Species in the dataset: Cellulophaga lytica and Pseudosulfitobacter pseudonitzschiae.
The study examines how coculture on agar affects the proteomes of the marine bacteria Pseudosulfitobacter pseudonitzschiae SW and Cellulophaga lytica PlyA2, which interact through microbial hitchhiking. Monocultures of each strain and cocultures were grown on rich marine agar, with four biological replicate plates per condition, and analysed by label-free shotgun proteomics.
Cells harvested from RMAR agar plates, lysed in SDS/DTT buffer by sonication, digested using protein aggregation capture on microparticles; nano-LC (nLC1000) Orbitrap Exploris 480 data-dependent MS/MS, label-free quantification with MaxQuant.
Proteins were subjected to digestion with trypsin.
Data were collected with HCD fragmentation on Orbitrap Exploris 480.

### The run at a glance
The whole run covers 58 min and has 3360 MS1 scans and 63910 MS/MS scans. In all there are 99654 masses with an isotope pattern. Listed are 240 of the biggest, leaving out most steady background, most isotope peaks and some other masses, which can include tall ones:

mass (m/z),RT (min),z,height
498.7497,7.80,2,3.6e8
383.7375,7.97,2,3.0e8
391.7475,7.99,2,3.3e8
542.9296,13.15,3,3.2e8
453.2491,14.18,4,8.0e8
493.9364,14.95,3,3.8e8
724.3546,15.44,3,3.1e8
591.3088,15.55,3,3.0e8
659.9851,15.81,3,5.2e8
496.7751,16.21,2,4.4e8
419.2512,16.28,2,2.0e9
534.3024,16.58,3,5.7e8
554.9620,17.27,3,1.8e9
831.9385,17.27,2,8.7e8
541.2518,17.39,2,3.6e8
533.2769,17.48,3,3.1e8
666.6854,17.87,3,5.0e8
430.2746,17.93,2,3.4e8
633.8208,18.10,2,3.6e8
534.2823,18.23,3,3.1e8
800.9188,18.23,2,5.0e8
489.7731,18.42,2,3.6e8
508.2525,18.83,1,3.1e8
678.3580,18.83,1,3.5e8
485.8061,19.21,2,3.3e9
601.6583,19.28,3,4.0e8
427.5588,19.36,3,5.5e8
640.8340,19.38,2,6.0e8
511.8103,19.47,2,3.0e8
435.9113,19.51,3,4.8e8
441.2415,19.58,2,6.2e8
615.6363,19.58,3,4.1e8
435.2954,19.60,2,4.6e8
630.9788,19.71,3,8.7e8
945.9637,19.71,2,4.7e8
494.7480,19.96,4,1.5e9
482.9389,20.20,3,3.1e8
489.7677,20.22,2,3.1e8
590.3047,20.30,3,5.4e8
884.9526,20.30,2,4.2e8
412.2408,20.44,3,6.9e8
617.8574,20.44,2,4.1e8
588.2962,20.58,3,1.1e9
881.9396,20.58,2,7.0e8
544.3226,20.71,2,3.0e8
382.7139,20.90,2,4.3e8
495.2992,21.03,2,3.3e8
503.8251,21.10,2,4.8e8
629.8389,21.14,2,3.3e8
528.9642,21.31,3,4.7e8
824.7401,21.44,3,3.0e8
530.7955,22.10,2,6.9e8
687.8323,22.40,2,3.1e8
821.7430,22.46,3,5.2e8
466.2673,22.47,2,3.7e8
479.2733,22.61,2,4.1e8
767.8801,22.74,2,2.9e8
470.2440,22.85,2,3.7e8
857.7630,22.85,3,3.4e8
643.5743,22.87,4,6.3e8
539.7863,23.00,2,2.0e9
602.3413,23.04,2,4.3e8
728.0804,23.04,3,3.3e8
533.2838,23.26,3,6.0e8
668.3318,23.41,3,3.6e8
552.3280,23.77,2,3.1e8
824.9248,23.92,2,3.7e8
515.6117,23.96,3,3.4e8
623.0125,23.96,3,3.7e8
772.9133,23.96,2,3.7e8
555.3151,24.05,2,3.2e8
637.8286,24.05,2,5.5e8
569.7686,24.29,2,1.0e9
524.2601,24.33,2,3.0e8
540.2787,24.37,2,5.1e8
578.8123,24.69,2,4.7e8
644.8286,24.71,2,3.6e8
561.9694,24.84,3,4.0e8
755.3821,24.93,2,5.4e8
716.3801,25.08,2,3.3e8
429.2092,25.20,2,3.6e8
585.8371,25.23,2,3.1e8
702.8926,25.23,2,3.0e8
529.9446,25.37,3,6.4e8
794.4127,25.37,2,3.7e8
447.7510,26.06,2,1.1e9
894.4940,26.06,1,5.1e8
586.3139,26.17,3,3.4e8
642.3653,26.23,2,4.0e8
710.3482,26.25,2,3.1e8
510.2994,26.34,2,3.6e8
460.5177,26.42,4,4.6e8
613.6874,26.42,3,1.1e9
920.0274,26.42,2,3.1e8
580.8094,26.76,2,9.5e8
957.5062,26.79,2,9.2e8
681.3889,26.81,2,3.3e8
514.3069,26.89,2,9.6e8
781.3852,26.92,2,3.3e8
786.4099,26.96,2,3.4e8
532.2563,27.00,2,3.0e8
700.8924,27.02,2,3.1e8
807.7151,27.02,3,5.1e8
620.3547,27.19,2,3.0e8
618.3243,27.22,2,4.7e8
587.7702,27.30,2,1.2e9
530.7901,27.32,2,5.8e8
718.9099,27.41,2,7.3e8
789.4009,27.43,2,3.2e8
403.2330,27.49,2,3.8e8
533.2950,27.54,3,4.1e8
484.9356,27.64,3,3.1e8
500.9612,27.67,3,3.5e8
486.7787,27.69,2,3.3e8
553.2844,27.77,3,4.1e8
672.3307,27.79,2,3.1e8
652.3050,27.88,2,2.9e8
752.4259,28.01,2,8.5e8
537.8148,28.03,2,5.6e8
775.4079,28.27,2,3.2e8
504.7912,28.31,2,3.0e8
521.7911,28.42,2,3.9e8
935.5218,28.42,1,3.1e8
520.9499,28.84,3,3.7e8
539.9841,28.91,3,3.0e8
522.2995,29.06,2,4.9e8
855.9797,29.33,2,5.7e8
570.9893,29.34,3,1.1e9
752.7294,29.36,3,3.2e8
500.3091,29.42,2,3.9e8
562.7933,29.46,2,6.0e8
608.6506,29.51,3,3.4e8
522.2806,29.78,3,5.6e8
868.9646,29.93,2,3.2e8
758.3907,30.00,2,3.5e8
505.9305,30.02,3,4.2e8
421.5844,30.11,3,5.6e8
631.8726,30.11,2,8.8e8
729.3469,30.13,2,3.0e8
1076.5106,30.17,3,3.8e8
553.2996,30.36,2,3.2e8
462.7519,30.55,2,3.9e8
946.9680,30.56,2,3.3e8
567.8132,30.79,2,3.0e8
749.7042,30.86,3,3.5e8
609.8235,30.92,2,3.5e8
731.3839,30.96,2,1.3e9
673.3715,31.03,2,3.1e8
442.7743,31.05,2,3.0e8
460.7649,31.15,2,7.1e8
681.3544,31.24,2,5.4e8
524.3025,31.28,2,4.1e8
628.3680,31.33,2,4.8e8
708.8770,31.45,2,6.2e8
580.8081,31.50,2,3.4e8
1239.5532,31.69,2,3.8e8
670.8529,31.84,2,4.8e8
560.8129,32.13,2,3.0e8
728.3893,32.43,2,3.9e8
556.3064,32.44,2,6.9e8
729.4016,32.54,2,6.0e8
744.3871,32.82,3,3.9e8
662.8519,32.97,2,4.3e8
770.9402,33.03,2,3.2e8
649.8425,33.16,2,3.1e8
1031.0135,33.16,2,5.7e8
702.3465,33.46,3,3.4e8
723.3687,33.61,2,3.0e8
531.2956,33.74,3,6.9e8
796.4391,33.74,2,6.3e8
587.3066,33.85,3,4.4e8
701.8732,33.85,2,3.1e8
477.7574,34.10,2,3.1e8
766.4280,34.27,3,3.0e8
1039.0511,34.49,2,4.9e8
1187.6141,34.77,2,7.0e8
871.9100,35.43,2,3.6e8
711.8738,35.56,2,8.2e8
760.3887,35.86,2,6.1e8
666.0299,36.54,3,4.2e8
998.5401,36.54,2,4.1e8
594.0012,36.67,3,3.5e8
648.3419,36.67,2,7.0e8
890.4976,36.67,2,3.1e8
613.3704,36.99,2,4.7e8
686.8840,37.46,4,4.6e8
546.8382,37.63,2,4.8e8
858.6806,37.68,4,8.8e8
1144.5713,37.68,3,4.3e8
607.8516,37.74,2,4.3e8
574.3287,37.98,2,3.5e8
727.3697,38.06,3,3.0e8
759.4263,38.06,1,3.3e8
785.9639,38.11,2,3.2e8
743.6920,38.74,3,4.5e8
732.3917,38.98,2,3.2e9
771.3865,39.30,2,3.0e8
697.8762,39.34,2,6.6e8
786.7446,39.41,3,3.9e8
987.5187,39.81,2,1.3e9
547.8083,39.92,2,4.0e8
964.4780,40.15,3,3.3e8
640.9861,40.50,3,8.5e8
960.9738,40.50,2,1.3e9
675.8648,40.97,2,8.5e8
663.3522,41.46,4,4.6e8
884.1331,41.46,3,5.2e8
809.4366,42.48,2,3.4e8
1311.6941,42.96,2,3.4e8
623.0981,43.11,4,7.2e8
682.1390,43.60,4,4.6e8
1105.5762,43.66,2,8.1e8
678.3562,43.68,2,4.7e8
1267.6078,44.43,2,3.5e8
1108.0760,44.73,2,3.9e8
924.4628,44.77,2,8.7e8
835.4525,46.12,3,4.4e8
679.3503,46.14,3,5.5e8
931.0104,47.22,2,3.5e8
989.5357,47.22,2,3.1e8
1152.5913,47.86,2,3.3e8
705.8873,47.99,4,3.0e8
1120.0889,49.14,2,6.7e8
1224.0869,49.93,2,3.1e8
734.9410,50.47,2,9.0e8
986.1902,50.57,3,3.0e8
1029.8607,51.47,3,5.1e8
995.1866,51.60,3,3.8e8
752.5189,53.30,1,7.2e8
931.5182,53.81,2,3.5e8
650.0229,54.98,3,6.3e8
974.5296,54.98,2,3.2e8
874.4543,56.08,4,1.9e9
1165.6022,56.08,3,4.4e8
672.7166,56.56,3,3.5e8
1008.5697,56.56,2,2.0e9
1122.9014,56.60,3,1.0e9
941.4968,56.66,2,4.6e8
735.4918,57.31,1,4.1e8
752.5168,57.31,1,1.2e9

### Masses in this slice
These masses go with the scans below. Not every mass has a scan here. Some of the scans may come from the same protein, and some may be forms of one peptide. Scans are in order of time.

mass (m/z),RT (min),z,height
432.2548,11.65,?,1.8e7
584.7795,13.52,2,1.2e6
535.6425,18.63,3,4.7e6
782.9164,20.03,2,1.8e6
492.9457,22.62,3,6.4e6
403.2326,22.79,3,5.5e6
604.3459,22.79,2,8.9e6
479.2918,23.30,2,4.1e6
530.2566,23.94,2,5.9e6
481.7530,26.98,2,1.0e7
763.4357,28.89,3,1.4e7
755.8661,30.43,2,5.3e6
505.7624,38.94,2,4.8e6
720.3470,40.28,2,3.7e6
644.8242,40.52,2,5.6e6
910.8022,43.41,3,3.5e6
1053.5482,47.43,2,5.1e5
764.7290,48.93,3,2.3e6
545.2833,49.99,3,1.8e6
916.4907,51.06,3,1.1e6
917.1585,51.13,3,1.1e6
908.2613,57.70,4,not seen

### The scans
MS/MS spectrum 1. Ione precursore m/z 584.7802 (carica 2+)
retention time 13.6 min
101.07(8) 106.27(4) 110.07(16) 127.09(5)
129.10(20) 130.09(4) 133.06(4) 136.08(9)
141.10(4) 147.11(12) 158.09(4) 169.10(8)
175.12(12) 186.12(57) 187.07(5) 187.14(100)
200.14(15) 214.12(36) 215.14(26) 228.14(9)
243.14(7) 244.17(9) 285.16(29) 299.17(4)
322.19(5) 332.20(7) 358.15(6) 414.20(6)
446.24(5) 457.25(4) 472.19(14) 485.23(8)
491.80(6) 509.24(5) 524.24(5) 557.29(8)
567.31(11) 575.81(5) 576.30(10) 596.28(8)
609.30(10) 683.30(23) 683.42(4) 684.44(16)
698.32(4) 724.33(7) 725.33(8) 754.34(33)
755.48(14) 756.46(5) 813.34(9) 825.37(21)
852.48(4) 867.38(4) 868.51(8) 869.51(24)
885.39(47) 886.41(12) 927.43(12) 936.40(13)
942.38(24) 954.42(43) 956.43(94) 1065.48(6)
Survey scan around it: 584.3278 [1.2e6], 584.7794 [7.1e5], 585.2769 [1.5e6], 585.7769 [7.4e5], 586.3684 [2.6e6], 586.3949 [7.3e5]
Explained peaks: 147.11 -> y1 +K | 332.20 -> y3 +NA | 446.24 -> y4 +N | 609.30 -> y5 +Y | 724.33 -> y6 +D | 825.37 -> y7 +T | 954.42 -> y8 +E | 215.14 -> b2 +TI | 129.10 -> y1-H2O | 130.09 -> y1-NH3 | 200.14 -> y2-H2O | 936.40 -> y8-H2O | 187.14 -> a2 | 136.08 -> immonium Y
Possible peptides:
1. TIETDYNNAK (0.99)

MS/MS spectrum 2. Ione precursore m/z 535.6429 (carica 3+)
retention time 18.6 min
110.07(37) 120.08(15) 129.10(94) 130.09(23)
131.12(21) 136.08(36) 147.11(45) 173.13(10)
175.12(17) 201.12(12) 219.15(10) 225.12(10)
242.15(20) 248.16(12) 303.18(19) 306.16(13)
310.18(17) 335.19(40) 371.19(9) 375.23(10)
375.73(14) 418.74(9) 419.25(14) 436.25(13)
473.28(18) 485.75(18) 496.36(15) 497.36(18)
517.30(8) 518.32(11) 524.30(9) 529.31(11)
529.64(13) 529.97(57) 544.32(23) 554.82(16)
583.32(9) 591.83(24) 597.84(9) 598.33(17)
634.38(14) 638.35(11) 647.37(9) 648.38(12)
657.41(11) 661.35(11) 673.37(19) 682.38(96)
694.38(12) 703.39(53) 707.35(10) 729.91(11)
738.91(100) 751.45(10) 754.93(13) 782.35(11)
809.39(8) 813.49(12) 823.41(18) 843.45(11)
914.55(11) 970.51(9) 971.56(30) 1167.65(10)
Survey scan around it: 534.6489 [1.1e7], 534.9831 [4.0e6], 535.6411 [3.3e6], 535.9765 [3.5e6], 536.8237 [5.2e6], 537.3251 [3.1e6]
Explained peaks: 147.11 -> y1 +K | 310.18 -> y2 +Y | 638.35 -> y6 | 703.39 -> y13(2+) | 738.91 -> y14(2+) +A | 591.83 -> b12(2+) | 648.38 -> b13(2+) +L | 729.91 -> b14(2+) +Y | 129.10 -> y1-H2O | 130.09 -> y1-NH3 | 418.74 -> b8-H2O(2+) | 583.32 -> b12-NH3(2+) | 529.64 -> precursor-H2O(3+) | 529.97 -> precursor-NH3(3+) | 136.08 -> immonium Y
Possible peptides:
1. KATNRPSVLTGGLYK (0.99)

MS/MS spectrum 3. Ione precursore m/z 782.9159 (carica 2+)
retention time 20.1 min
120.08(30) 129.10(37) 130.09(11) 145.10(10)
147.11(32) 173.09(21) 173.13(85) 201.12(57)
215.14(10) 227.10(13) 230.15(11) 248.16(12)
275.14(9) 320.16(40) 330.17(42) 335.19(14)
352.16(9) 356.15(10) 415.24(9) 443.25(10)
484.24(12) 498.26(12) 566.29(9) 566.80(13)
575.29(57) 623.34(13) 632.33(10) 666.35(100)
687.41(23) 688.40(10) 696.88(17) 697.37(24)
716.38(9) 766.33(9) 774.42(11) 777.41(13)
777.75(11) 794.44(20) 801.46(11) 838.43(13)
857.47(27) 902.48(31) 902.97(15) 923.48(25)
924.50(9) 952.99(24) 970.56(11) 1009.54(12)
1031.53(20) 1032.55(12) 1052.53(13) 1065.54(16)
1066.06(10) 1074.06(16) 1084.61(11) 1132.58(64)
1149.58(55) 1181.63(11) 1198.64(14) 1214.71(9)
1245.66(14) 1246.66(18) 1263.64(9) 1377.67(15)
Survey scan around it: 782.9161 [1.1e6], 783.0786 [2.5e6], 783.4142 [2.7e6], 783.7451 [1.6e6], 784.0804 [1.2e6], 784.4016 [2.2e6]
Explained peaks: 147.11 -> y1 +K | 687.41 -> y6 | 801.46 -> y7 +N | 902.48 -> y8 +T | 1031.53 -> y9 +E | 1132.58 -> y10 +T | 566.80 -> y10(2+) | 1245.66 -> y11 +L | 623.34 -> y11(2+) | 696.88 -> y12(2+) +F | 173.09 -> b2 +TA | 320.16 -> b3 +F | 129.10 -> y1-H2O | 130.09 -> y1-NH3 | 145.10 -> a2 | 774.42 -> precursor-NH3(2+) | 120.08 -> immonium F | 697.37 -> y12(2+) M+1 | 1246.66 -> y11 M+1
Possible peptides:
1. TAFLTETNPSKEVK (0.99)
Looks chimeric with: SLELTKNAINNPEEKPAYSTK (3+), giving 201.12 -> b2 | 248.16 -> y2 | 330.17 -> b3 | 335.19 -> y3 | 666.35 -> y6 | 794.44 -> y7 | 857.47 -> b8 | 923.48 -> y8 | 970.56 -> b9 | 1052.53 -> y9 | 1149.58 -> y10 | 1198.64 -> b11 | 1377.67 -> y12

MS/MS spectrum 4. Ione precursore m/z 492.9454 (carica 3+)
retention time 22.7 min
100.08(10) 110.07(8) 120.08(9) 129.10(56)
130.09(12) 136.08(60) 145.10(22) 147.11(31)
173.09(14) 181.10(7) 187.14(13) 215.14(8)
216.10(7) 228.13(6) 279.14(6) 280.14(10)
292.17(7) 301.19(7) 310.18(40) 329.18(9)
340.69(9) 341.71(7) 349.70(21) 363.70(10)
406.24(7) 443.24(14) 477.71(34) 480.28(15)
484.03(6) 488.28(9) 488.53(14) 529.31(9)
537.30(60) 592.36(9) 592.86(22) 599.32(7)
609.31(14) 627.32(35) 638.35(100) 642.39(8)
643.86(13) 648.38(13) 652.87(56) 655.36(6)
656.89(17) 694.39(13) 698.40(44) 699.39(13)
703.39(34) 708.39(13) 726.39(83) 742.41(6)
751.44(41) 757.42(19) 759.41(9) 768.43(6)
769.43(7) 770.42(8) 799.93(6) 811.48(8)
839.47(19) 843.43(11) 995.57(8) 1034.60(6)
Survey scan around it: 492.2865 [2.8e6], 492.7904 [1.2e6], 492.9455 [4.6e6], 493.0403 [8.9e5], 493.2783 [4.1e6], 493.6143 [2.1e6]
Against scan 2, this peptide measures about 128.09 Da lighter. The peaks in common include that scan's y1, y2, y6 and y13(2+).
Explained peaks: 147.11 -> y1 +K | 310.18 -> y2 +Y | 480.28 -> y4 +GL | 537.30 -> y5 +G | 638.35 -> y6 +T | 751.44 -> y7 +L | 1034.60 -> y10 +PSV | 652.87 -> y12(2+) +NR | 703.39 -> y13(2+) +T | 173.09 -> b2 +AT | 443.24 -> b4 +NR | 627.32 -> b6 +PS | 726.39 -> b7 +V | 363.70 -> b7(2+) | 839.47 -> b8 +L | 129.10 -> y1-H2O | 130.09 -> y1-NH3 | 292.17 -> y2-H2O | 643.86 -> y12-H2O(2+) | 694.39 -> y13-H2O(2+) | 609.31 -> b6-H2O | 708.39 -> b7-H2O | 145.10 -> a2 | 698.40 -> a7 | 811.48 -> a8 | 187.14 -> int. LT-CO | 215.14 -> int. LT | 216.10 -> int. TN | 228.13 -> int. GGL | 329.18 -> int. LTGG | 136.08 -> immonium Y
Possible peptides:
1. ATNRPSVLTGGLYK (0.99)

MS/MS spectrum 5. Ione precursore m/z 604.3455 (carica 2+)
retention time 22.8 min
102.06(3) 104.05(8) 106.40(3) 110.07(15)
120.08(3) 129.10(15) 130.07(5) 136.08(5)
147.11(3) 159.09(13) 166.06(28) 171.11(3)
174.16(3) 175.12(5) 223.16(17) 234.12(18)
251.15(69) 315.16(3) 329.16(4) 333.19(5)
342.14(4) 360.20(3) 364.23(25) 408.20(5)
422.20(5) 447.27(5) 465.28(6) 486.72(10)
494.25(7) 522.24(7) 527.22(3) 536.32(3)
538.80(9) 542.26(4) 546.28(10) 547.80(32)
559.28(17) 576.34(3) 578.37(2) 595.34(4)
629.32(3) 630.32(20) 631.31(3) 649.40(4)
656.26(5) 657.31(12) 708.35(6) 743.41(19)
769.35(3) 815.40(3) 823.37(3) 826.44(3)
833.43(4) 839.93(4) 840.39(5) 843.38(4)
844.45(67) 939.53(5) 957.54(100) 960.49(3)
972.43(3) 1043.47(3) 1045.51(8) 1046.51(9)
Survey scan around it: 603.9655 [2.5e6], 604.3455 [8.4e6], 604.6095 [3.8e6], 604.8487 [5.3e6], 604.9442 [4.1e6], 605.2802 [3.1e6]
Explained peaks: 175.12 -> y1 +R | 333.19 -> y3 +GT | 559.28 -> y5 +PE | 630.32 -> y6 +A | 743.41 -> y7 +L | 844.45 -> y8 +T | 957.54 -> y9 +L | 547.80 -> y10(2+) +H | 251.15 -> b2 +IH | 364.23 -> b3 +L | 465.28 -> b4 +T | 578.37 -> b5 +L | 649.40 -> b6 +A | 542.26 -> y5-NH3 | 826.44 -> y8-H2O | 939.53 -> y9-H2O | 538.80 -> y10-H2O(2+) | 447.27 -> b4-H2O | 223.16 -> a2 | 595.34 -> precursor-H2O(2+) | 102.06 -> immonium E | 110.07 -> immonium H
Possible peptides:
1. IHLTLAPEGTR (0.99)
Looks chimeric with: RAHEYWEAIEANHEG (3+), giving 342.14 -> y3 | 494.25 -> b4 | 527.22 -> y5 | 656.26 -> y6 | 657.31 -> b5 | 769.35 -> y7 | 972.43 -> b7 | 1043.47 -> b8

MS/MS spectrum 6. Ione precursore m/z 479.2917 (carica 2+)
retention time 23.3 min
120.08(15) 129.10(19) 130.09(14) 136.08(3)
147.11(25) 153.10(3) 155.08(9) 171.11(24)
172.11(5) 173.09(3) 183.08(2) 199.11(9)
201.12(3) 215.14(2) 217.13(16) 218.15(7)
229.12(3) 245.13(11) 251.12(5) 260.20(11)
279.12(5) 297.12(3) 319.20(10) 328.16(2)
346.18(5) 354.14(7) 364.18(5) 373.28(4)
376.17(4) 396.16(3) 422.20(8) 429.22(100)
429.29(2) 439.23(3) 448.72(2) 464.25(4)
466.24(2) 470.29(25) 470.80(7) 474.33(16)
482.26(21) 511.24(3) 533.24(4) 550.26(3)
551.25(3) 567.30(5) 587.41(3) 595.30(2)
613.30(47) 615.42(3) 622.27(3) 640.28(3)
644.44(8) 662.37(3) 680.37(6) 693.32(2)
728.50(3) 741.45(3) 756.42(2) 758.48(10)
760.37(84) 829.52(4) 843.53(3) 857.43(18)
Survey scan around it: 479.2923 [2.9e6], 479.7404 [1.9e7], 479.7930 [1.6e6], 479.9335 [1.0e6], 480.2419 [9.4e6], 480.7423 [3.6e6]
Explained peaks: 147.11 -> y1 +K | 260.20 -> y2 +L | 373.28 -> y3 +I | 474.33 -> y4 +T | 587.41 -> y5 +I | 644.44 -> y6 +G | 758.48 -> y7 +N | 829.52 -> y8 +A | 129.10 -> y1-H2O | 130.09 -> y1-NH3 | 741.45 -> y7-NH3 | 183.08 -> b2-NH3 | 297.12 -> b3-NH3 | 354.14 -> b4-NH3 | 466.24 -> b5-H2O | 567.30 -> b6-H2O | 680.37 -> b7-H2O | 172.11 -> a2 | 470.29 -> precursor-H2O(2+)
Possible peptides:
1. QANGITILK (0.99)
Looks chimeric with: TPFMYTAK (2+), giving 199.11 -> b2 | 218.15 -> y2 | 319.20 -> y3 | 346.18 -> b3 | 482.26 -> y4 | 613.30 -> y5 | 640.28 -> b5 | 760.37 -> y6 | 857.43 -> y7

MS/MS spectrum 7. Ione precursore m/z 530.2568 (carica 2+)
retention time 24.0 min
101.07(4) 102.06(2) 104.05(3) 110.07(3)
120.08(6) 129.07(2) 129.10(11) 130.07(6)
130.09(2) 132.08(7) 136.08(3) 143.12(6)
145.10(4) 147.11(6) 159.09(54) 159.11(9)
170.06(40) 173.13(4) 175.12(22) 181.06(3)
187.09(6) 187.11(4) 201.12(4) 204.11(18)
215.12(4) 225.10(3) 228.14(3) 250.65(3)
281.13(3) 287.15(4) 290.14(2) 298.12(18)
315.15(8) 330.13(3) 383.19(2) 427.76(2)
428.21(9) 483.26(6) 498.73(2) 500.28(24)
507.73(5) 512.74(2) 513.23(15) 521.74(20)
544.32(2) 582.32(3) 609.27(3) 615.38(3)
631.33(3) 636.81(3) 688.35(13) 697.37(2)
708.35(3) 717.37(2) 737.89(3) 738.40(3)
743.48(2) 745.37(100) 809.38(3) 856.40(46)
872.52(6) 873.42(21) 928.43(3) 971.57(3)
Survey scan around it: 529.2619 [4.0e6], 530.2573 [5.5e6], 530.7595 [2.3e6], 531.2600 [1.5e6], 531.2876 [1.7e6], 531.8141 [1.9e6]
Explained peaks: 175.12 -> y1 +R | 290.14 -> y2 +D | 500.28 -> y4 +PI | 250.65 -> y4(2+) | 631.33 -> y5 +M | 688.35 -> y6 +G | 745.37 -> y7 +G | 873.42 -> y8 +Q | 315.15 -> b2 +WQ | 483.26 -> y4-NH3 | 856.40 -> y8-NH3 | 428.21 -> y8-H2O(2+) | 298.12 -> b2-NH3 | 287.15 -> a2 | 521.74 -> precursor-NH3(2+) | 101.07 -> immonium Q | 104.05 -> immonium M | 159.09 -> immonium W
Possible peptides:
1. WQGGMPIDR (0.99)

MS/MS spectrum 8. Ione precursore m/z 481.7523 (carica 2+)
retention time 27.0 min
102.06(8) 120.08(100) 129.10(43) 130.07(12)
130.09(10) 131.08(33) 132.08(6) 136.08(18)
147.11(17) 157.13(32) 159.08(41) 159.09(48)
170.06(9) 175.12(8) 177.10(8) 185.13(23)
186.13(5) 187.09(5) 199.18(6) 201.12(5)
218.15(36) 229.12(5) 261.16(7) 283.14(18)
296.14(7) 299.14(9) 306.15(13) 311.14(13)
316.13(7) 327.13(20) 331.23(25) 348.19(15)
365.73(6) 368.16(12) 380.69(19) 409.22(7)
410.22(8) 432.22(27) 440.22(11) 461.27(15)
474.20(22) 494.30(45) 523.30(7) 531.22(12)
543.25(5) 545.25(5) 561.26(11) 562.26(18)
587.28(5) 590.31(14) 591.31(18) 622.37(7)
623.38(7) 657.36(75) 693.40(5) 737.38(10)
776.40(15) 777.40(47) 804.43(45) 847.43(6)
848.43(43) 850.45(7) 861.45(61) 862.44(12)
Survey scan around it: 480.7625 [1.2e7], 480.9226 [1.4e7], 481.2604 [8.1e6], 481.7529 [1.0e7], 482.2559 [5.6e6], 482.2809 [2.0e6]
Explained peaks: 147.11 -> y1 +K | 218.15 -> y2 +A | 331.23 -> y3 +I | 494.30 -> y4 +Y | 657.36 -> y5 +Y | 804.43 -> y6 +F | 861.45 -> y7 +G | 159.08 -> b2 +TG | 306.15 -> b3 +F | 129.10 -> y1-H2O | 130.09 -> y1-NH3 | 201.12 -> y2-NH3 | 131.08 -> a2 | 157.13 -> int. IA-CO | 185.13 -> int. IA | 283.14 -> int. FY-CO | 299.14 -> int. YY-CO | 311.14 -> int. FY | 327.13 -> int. YY | 368.16 -> int. GFY | 440.22 -> int. YYI | 474.20 -> int. FYY | 531.22 -> int. GFYY | 587.28 -> int. FYYI | 120.08 -> immonium F | 136.08 -> immonium Y
Possible peptides:
1. TGFYYIAK (0.99)
Looks chimeric with: ASHILVAWEGAER (3+), giving 175.12 -> y1 | 296.14 -> b3 | 409.22 -> b4 | 432.22 -> y4 | 561.26 -> y5

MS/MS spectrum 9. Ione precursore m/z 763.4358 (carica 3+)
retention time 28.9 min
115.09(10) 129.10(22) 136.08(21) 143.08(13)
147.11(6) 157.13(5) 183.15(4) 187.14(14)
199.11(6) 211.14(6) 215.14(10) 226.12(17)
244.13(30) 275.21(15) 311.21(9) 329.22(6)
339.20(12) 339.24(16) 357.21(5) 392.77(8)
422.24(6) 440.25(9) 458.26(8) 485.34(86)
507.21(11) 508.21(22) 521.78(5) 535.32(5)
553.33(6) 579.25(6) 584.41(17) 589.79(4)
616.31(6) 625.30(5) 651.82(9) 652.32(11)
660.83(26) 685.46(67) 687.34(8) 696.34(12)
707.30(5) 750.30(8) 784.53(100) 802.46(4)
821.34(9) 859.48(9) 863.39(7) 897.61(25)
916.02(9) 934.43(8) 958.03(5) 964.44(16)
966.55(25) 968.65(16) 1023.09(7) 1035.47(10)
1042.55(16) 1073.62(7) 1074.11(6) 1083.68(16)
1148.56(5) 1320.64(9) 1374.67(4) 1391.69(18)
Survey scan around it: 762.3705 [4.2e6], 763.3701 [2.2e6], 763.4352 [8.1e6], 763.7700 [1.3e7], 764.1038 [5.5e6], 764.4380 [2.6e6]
Explained peaks: 147.11 -> y1 +K | 275.21 -> y2 +K | 485.34 -> y4 +PI | 584.41 -> y5 +V | 685.46 -> y6 +T | 784.53 -> y7 +V | 392.77 -> y7(2+) | 897.61 -> y8 +I | 968.65 -> y9 +A | 1083.68 -> y10 +D | 802.46 -> y14(2+) | 859.48 -> y15(2+) +N | 916.02 -> y16(2+) +L | 966.55 -> y17(2+) +T | 1023.09 -> y18(2+) +I | 1073.62 -> y19(2+) +T | 143.08 -> b2 +AA | 244.13 -> b3 +T | 357.21 -> b4 +I | 458.26 -> b5 +T | 1042.55 -> b10 | 521.78 -> b10(2+) | 1320.64 -> b12 +YD | 660.83 -> b12(2+) | 1391.69 -> b13 +A | 696.34 -> b13(2+) | 129.10 -> y1-H2O | 958.03 -> y17-NH3(2+) | 226.12 -> b3-H2O | 339.20 -> b4-H2O | 440.25 -> b5-H2O | 553.33 -> b6-H2O | 651.82 -> b12-H2O(2+) | 652.32 -> b12-NH3(2+) | 1374.67 -> b13-NH3 | 687.34 -> b13-H2O(2+) | 115.09 -> a2 | 329.22 -> a4 | 183.15 -> int. PI-CO | 187.14 -> int. TI-CO | 211.14 -> int. PI | 215.14 -> int. TI | 339.24 -> int. PIK | 136.08 -> immonium Y
Possible peptides:
1. AATITLNKNDYDAIVTVPIKK (0.99)

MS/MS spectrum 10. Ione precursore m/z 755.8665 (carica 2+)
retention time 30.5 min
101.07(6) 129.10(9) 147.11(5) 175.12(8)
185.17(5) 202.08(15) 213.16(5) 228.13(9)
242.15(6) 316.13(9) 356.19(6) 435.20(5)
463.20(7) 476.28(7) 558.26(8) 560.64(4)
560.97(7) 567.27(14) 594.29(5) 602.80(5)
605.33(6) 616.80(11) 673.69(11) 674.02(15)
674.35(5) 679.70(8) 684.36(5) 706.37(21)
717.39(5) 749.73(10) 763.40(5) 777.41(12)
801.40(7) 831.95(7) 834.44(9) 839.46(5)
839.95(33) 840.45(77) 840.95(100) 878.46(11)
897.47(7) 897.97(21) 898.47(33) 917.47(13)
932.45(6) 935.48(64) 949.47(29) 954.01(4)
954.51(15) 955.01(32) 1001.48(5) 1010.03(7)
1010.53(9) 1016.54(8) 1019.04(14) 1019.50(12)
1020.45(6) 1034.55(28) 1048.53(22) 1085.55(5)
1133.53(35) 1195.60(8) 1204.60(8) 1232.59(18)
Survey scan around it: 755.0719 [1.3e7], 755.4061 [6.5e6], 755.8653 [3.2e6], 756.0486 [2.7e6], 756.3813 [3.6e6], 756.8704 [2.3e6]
Explained peaks: 147.11 -> y1 +K | 763.40 -> y6 | 834.44 -> y7 +A | 949.47 -> y8 +D | 1048.53 -> y9 +V | 1195.60 -> y10 +F | 202.08 -> b2 +SN | 316.13 -> b3 +N | 463.20 -> b4 +F | 129.10 -> y1-H2O | 435.20 -> a4
Possible peptides:
1. SNNFVDAC[+71.0371]TDLIK (0.90)
Looks chimeric with: LSLSREDMSNVVGTATESTIR (3+), giving 175.12 -> y1 | 476.28 -> y4 | 605.33 -> y5 | 706.37 -> y6 | 777.41 -> y7 | 878.46 -> y8 | 932.45 -> b8 | 935.48 -> y9 | 1034.55 -> y10 | 1133.53 -> b10 | 1232.59 -> b11

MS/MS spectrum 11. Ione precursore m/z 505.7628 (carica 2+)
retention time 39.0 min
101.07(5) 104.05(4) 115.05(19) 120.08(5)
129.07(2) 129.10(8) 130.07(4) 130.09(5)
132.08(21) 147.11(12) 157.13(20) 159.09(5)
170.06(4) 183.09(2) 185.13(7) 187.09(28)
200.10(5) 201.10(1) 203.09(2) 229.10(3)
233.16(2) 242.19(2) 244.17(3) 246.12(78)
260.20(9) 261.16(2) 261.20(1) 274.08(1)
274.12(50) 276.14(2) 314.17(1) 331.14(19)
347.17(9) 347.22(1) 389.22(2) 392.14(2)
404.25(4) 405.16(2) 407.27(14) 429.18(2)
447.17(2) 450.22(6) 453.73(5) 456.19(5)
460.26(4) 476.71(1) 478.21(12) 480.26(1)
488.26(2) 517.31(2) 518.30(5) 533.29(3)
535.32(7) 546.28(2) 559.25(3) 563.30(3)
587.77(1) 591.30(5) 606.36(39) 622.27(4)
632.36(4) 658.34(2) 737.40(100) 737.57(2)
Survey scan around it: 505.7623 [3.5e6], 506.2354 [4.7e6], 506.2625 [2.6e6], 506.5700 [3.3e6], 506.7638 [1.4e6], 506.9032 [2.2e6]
Explained peaks: 147.11 -> y1 +K | 260.20 -> y2 +L | 407.27 -> y3 +F | 535.32 -> y4 +Q | 606.36 -> y5 +A | 737.40 -> y6 +M | 274.12 -> b2 +SW | 405.16 -> b3 +M | 129.10 -> y1-H2O | 130.09 -> y1-NH3 | 242.19 -> y2-H2O | 517.31 -> y4-H2O | 518.30 -> y4-NH3 | 453.73 -> y7-NH3(2+) | 246.12 -> a2 | 200.10 -> int. AQ | 203.09 -> int. MA | 233.16 -> int. FL-CO | 261.16 -> int. FL | 276.14 -> int. QF | 331.14 -> int. MAQ | 347.17 -> int. AQF | 389.22 -> int. QFL | 460.26 -> int. AQFL | 478.21 -> int. MAQF | 101.07 -> immonium Q | 104.05 -> immonium M | 120.08 -> immonium F | 159.09 -> immonium W
Possible peptides:
1. SWMAQFLK (0.99)

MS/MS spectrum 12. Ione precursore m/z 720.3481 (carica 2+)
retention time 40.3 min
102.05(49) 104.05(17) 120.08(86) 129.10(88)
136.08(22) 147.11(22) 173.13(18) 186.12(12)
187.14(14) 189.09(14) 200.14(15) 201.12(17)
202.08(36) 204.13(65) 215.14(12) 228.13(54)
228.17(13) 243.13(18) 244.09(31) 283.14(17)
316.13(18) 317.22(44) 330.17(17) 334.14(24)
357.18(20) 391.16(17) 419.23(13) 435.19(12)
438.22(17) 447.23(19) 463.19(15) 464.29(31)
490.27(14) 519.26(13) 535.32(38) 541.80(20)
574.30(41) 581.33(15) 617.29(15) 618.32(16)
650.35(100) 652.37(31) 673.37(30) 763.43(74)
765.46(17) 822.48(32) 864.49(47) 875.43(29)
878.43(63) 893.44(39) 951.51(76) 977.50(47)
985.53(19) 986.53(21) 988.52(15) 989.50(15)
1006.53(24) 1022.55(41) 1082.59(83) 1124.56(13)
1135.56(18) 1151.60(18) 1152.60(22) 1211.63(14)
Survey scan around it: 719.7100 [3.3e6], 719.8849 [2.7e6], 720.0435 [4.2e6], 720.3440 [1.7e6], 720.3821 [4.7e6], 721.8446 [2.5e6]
Against scan 10, this peptide measures about 71.04 Da lighter. The peaks in common include that scan's b2, b3, b4 and y1. Moved by the same mass: that scan's y8 to 878.43, y9 to 977.50, y10 to 1124.56.
Explained peaks: 147.11 -> y1 +K | 878.43 -> y8 | 977.50 -> y9 +V | 1124.56 -> y10 +F | 202.08 -> b2 +SN | 316.13 -> b3 +N | 463.19 -> b4 +F | 129.10 -> y1-H2O | 120.08 -> immonium F
Possible peptides:
1. SNNFVDACTDLIK (0.80)

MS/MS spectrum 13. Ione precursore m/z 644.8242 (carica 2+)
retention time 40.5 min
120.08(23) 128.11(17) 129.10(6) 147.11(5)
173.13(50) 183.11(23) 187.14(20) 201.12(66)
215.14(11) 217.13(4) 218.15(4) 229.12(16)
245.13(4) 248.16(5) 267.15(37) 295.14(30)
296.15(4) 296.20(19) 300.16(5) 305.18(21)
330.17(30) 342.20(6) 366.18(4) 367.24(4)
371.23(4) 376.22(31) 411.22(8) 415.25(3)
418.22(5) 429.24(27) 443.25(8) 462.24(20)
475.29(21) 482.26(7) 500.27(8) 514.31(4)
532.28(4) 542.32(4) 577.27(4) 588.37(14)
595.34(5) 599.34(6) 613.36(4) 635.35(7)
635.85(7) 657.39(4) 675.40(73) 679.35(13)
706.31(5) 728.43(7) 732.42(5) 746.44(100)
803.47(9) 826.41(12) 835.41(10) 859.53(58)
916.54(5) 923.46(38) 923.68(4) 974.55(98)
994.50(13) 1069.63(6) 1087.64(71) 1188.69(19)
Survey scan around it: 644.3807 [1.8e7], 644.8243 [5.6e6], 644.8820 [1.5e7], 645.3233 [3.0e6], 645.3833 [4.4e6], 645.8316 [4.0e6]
Explained peaks: 147.11 -> y1 +K | 218.15 -> y2 +A | 532.28 -> y5 +NAE | 679.35 -> y6 +F | 826.41 -> y7 +F | 923.46 -> y8 +P | 462.24 -> y8(2+) | 994.50 -> y9 +A | 295.14 -> b2 +FF | 366.18 -> b3 +A | 129.10 -> y1-H2O | 201.12 -> y2-NH3 | 330.17 -> y3-NH3 | 267.15 -> a2 | 577.27 -> int. PFFNA | 120.08 -> immonium F
Possible peptides:
1. FFAPFFNAEAK (0.99)

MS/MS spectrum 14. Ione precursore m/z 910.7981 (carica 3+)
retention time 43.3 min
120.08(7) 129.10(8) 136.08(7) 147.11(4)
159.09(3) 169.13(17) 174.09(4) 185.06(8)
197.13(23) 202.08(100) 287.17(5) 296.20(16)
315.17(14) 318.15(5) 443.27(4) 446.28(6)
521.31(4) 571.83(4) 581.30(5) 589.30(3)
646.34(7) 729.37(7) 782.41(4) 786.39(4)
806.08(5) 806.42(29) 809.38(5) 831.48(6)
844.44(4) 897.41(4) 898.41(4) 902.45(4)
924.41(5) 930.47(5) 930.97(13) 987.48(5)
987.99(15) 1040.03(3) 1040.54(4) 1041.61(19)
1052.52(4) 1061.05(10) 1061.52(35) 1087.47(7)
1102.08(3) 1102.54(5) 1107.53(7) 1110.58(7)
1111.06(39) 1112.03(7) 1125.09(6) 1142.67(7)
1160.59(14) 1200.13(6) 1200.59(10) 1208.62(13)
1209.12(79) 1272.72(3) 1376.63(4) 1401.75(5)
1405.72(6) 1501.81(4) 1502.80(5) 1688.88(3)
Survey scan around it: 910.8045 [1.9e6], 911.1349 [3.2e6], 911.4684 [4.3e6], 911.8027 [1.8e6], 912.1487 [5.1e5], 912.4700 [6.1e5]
Explained peaks: 147.11 -> y1 +K | 446.28 -> y3 +WI | 831.48 -> y7 | 1041.61 -> y9 +PL | 521.31 -> y9(2+) | 1142.67 -> y10 +T | 571.83 -> y10(2+) | 1501.81 -> y13 +TEE | 844.44 -> y14(2+) +W | 930.47 -> y16(2+) +GD | 987.48 -> y17(2+) +N | 1208.62 -> y21(2+) | 806.08 -> y21(3+) | 202.08 -> b2 +SN | 315.17 -> b3 +I | 129.10 -> y1-H2O | 1052.52 -> y18-NH3(2+) | 185.06 -> b2-NH3 | 174.09 -> a2 | 287.17 -> a3 | 296.20 -> int. PVV | 443.27 -> int. PVVF | 120.08 -> immonium F | 159.09 -> immonium W | 1502.80 -> y13 M+1
Possible peptides:
1. SNIPVVFNGDWTEETPLGKAEWIK (0.90)

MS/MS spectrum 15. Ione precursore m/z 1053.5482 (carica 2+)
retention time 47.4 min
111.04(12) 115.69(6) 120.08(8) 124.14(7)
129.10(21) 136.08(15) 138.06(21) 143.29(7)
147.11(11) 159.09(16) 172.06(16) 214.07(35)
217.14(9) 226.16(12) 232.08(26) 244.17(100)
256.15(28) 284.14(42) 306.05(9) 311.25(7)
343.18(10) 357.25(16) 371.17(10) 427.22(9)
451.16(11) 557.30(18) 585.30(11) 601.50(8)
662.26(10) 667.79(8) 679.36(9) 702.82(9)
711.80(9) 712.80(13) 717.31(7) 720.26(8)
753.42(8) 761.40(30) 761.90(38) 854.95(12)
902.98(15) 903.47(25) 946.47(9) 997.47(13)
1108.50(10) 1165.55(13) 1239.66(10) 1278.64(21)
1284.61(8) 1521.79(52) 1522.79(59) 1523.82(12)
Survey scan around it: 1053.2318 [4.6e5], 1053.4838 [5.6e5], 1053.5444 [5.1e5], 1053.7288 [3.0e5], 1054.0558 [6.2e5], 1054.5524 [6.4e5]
Explained peaks: 147.11 -> y1 +K | 244.17 -> y2 +P | 357.25 -> y3 +I | 1239.66 -> y11 | 1521.79 -> y14 +PNA | 761.40 -> y14(2+) | 902.98 -> y16(2+) +PW | 946.47 -> y17(2+) +S | 585.30 -> b5 | 129.10 -> y1-H2O | 226.16 -> y2-H2O | 1284.61 -> b12-NH3 | 371.17 -> int. SPW | 120.08 -> immonium F | 136.08 -> immonium Y | 159.09 -> immonium W | 761.90 -> y14(2+) M+1 | 1522.79 -> y14 M+1
Possible peptides:
1. ITSPWPNAESAFTYALIPK (0.90)

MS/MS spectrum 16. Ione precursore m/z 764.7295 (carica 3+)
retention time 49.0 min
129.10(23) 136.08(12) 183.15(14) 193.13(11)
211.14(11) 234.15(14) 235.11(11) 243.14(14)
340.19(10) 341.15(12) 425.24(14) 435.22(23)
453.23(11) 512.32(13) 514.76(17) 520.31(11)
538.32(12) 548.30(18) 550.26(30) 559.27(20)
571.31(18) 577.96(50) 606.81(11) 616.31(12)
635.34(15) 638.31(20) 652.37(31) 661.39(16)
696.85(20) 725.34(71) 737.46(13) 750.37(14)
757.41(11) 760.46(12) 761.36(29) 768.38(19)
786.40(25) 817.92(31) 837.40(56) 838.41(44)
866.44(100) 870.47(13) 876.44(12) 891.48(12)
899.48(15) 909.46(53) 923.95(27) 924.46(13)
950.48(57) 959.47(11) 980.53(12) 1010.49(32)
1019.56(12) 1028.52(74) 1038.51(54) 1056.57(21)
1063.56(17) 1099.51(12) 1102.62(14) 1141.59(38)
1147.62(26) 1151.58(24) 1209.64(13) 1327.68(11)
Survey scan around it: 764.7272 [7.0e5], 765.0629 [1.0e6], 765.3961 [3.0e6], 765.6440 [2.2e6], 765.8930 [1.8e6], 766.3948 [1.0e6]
Explained peaks: none
Possible peptides: unidentified
Several fragments fit a peptide of similar m/z: DGVSVAKEIELADPLENMGAQMVKEVASK (4+), giving 234.15 -> y2 | 661.39 -> y6 | 760.46 -> y7 | 786.40 -> b8 | 899.48 -> b9 | 1019.56 -> y9 | 1147.62 -> y11 | 1327.68 -> b13

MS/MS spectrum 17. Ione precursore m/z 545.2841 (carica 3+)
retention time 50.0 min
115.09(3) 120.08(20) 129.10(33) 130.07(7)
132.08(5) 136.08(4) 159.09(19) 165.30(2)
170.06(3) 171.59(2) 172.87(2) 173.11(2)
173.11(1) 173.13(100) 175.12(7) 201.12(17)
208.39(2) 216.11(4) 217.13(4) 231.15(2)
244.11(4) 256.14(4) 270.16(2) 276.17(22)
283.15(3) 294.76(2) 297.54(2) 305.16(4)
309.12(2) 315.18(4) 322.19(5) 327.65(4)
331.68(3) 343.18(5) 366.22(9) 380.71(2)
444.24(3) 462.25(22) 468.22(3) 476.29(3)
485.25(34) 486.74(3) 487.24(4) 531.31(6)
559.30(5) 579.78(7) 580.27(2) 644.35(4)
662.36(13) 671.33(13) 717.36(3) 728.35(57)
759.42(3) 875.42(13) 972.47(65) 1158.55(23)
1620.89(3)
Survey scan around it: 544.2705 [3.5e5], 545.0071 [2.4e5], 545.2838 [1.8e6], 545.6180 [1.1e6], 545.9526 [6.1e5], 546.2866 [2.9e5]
Explained peaks: 175.12 -> y1 +R | 322.19 -> y2 +F | 485.25 -> y3 +Y | 671.33 -> y4 +W | 728.35 -> y5 +G | 875.42 -> y6 +F | 972.47 -> y7 +P | 486.74 -> y7(2+) | 1158.55 -> y8 +W | 579.78 -> y8(2+) | 717.36 -> y10(2+) +FK | 201.12 -> b2 +SL | 476.29 -> b4 +FK | 662.36 -> b5 +W | 331.68 -> b5(2+) | 759.42 -> b6 +P | 305.16 -> y2-NH3 | 468.22 -> y3-NH3 | 327.65 -> y4-NH3(2+) | 644.35 -> b5-H2O | 173.13 -> a2 | 216.11 -> int. GW-CO | 244.11 -> int. GW | 276.17 -> int. FK | 315.18 -> int. KW | 462.25 -> int. FKW | 120.08 -> immonium F | 136.08 -> immonium Y | 159.09 -> immonium W
Possible peptides:
1. SLFKWPFGWYFR (0.99)

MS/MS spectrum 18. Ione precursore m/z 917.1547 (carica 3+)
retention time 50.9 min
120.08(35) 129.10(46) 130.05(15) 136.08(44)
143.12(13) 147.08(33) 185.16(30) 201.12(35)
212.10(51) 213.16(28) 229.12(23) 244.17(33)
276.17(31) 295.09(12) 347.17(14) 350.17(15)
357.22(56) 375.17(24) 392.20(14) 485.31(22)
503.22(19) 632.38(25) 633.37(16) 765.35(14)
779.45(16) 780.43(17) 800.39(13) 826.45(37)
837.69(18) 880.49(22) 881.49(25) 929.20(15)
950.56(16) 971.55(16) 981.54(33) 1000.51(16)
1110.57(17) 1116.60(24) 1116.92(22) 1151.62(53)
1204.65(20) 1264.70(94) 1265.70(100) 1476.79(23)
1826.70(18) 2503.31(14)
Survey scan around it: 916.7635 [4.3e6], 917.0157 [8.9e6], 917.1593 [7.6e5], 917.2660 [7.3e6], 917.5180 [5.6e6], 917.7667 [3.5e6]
Explained peaks: 147.08 -> y1 +Q | 357.22 -> y3 +PL | 485.31 -> y4 +K | 632.38 -> y5 +F | 779.45 -> y6 +F | 880.49 -> y7 +T | 981.54 -> y8 +T | 229.12 -> b2 +DL | 826.45 -> b7 | 1151.62 -> b10 +PEV | 1264.70 -> b11 +L | 1476.79 -> b13 +PN[Deamidated] | 130.05 -> y1-NH3 | 2503.31 -> y21-NH3 | 201.12 -> a2 | 185.16 -> int. VL-CO | 213.16 -> int. VL | 276.17 -> int. FK | 350.17 -> int. TTF | 120.08 -> immonium F | 136.08 -> immonium Y | 881.49 -> y7 M+1 | 1265.70 -> b11 M+1
Possible peptides:
1. DLISIFHPEVLPN[Deamidated]YQTTFFKPLQ selected as M+1 (0.35)
2. DLISIFHPEVLPNYQ[Deamidated]TTFFKPLQ selected as M+1 (0.30)
3. DLISIFHPEVLPNYQTTFFKPLQ selected as M+2 (0.20)

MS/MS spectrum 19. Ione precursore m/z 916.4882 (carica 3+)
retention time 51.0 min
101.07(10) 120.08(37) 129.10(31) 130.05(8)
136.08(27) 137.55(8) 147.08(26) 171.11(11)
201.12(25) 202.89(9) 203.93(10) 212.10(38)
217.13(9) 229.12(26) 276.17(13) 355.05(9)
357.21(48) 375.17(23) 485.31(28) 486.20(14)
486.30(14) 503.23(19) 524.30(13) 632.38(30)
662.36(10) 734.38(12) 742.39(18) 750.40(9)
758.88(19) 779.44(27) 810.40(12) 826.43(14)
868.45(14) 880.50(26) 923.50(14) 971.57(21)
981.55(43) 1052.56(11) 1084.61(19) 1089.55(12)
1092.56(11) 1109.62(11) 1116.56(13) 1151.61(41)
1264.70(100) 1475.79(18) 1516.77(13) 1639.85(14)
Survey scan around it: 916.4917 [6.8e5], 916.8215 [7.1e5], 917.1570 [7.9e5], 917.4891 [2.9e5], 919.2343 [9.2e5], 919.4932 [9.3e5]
Explained peaks: 147.08 -> y1 +Q | 357.21 -> y3 +PL | 485.31 -> y4 +K | 632.38 -> y5 +F | 779.44 -> y6 +F | 880.50 -> y7 +T | 981.55 -> y8 +T | 1109.62 -> y9 +Q | 742.39 -> y12(2+) +PNY | 229.12 -> b2 +DL | 923.50 -> b8 | 1052.56 -> b9 +E | 1151.61 -> b10 +V | 1264.70 -> b11 +L | 1475.79 -> b13 +PN | 130.05 -> y1-NH3 | 1092.56 -> y9-NH3 | 524.30 -> b5-H2O | 201.12 -> a2 | 212.10 -> int. PN | 276.17 -> int. FK | 375.17 -> int. PNY | 503.23 -> int. PNYQ | 101.07 -> immonium Q | 120.08 -> immonium F | 136.08 -> immonium Y
Possible peptides:
1. DLISIFHPEVLPNYQTTFFKPLQ (0.99)

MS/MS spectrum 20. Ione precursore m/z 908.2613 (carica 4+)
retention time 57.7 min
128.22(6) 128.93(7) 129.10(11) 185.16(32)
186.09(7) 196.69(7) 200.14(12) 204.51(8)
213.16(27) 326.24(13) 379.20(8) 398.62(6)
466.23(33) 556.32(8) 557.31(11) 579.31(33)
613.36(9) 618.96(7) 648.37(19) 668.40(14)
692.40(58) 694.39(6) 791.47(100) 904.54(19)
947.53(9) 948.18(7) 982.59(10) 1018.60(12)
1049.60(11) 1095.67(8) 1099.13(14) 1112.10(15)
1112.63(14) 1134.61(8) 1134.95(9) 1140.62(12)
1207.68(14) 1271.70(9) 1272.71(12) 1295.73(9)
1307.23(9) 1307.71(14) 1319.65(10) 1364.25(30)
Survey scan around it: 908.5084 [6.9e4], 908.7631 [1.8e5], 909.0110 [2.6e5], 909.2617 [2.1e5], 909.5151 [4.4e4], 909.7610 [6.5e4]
Explained peaks: none
Possible peptides: none found

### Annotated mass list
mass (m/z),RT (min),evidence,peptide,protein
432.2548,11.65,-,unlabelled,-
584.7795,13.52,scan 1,TIETDYNNAK,"ABC-type transporter, periplasmic subunit (F0RGG4)"
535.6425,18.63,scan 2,KATNRPSVLTGGLYK,"ABC-type transporter, periplasmic subunit (F0RGG4)"
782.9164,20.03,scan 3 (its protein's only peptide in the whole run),TAFLTETNPSKEVK,Haem-binding domain-containing protein (F0RG18) (rests on one peptide)
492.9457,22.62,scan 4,ATNRPSVLTGGLYK,"ABC-type transporter, periplasmic subunit (F0RGG4)"
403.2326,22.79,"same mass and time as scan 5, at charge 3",IHLTLAPEGTR,Phospholipid/glycerol acyltransferase (F0RIQ5)
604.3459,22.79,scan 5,IHLTLAPEGTR,Phospholipid/glycerol acyltransferase (F0RIQ5)
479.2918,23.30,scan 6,QANGITILK,"ABC-type transporter, periplasmic subunit (F0RGG4)"
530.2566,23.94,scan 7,WQGGMPIDR,Phospholipid/glycerol acyltransferase (F0RIQ5)
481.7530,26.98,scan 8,TGFYYIAK,Phospholipid/glycerol acyltransferase (F0RIQ5)
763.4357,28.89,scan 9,AATITLNKNDYDAIVTVPIKK,"ABC-type transporter, periplasmic subunit (F0RGG4)"
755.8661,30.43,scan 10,SNNFVDAC[+71.0371]TDLIK,Phospholipid/glycerol acyltransferase (F0RIQ5)
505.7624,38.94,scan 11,SWMAQFLK,"ABC-type transporter, periplasmic subunit (F0RGG4)"
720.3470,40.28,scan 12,SNNFVDACTDLIK (uncertain),"Phospholipid/glycerol acyltransferase (F0RIQ5), if the peptide is right"
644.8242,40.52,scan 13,FFAPFFNAEAK,"ABC-type transporter, periplasmic subunit (F0RGG4)"
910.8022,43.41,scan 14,SNIPVVFNGDWTEETPLGKAEWIK,"ABC-type transporter, periplasmic subunit (F0RGG4)"
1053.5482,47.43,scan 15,ITSPWPNAESAFTYALIPK,"ABC-type transporter, periplasmic subunit (F0RGG4)"
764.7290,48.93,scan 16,unlabelled,-
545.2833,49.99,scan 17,SLFKWPFGWYFR,Phospholipid/glycerol acyltransferase (F0RIQ5)
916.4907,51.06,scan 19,DLISIFHPEVLPNYQTTFFKPLQ,"ABC-type transporter, periplasmic subunit (F0RGG4)"
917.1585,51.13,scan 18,DLISIFHPEVLPN[Deamidated]YQTTFFKPLQ selected as M+1 (uncertain),"ABC-type transporter, periplasmic subunit (F0RGG4)"
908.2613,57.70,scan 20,unlabelled,-

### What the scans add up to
- Scans 1, 2, 4, 6, 9, 11, 13, 14, 15, 18 and 19: 10 peptides of ABC-type transporter, periplasmic subunit (Celly_0154, F0RGG4). These scans cover residues 49-76, 79-99, 183-217, 224-233, 238-252, 262-269 and 362-384 of its 384 residues.
- Scans 5, 7, 8, 10 and 17: 5 peptides of Phospholipid/glycerol acyltransferase (Celly_2582, F0RIQ5). These scans cover residues 62-82, 85-97, 102-112 and 120-127 of its 179 residues. Scan 12 may belong here too.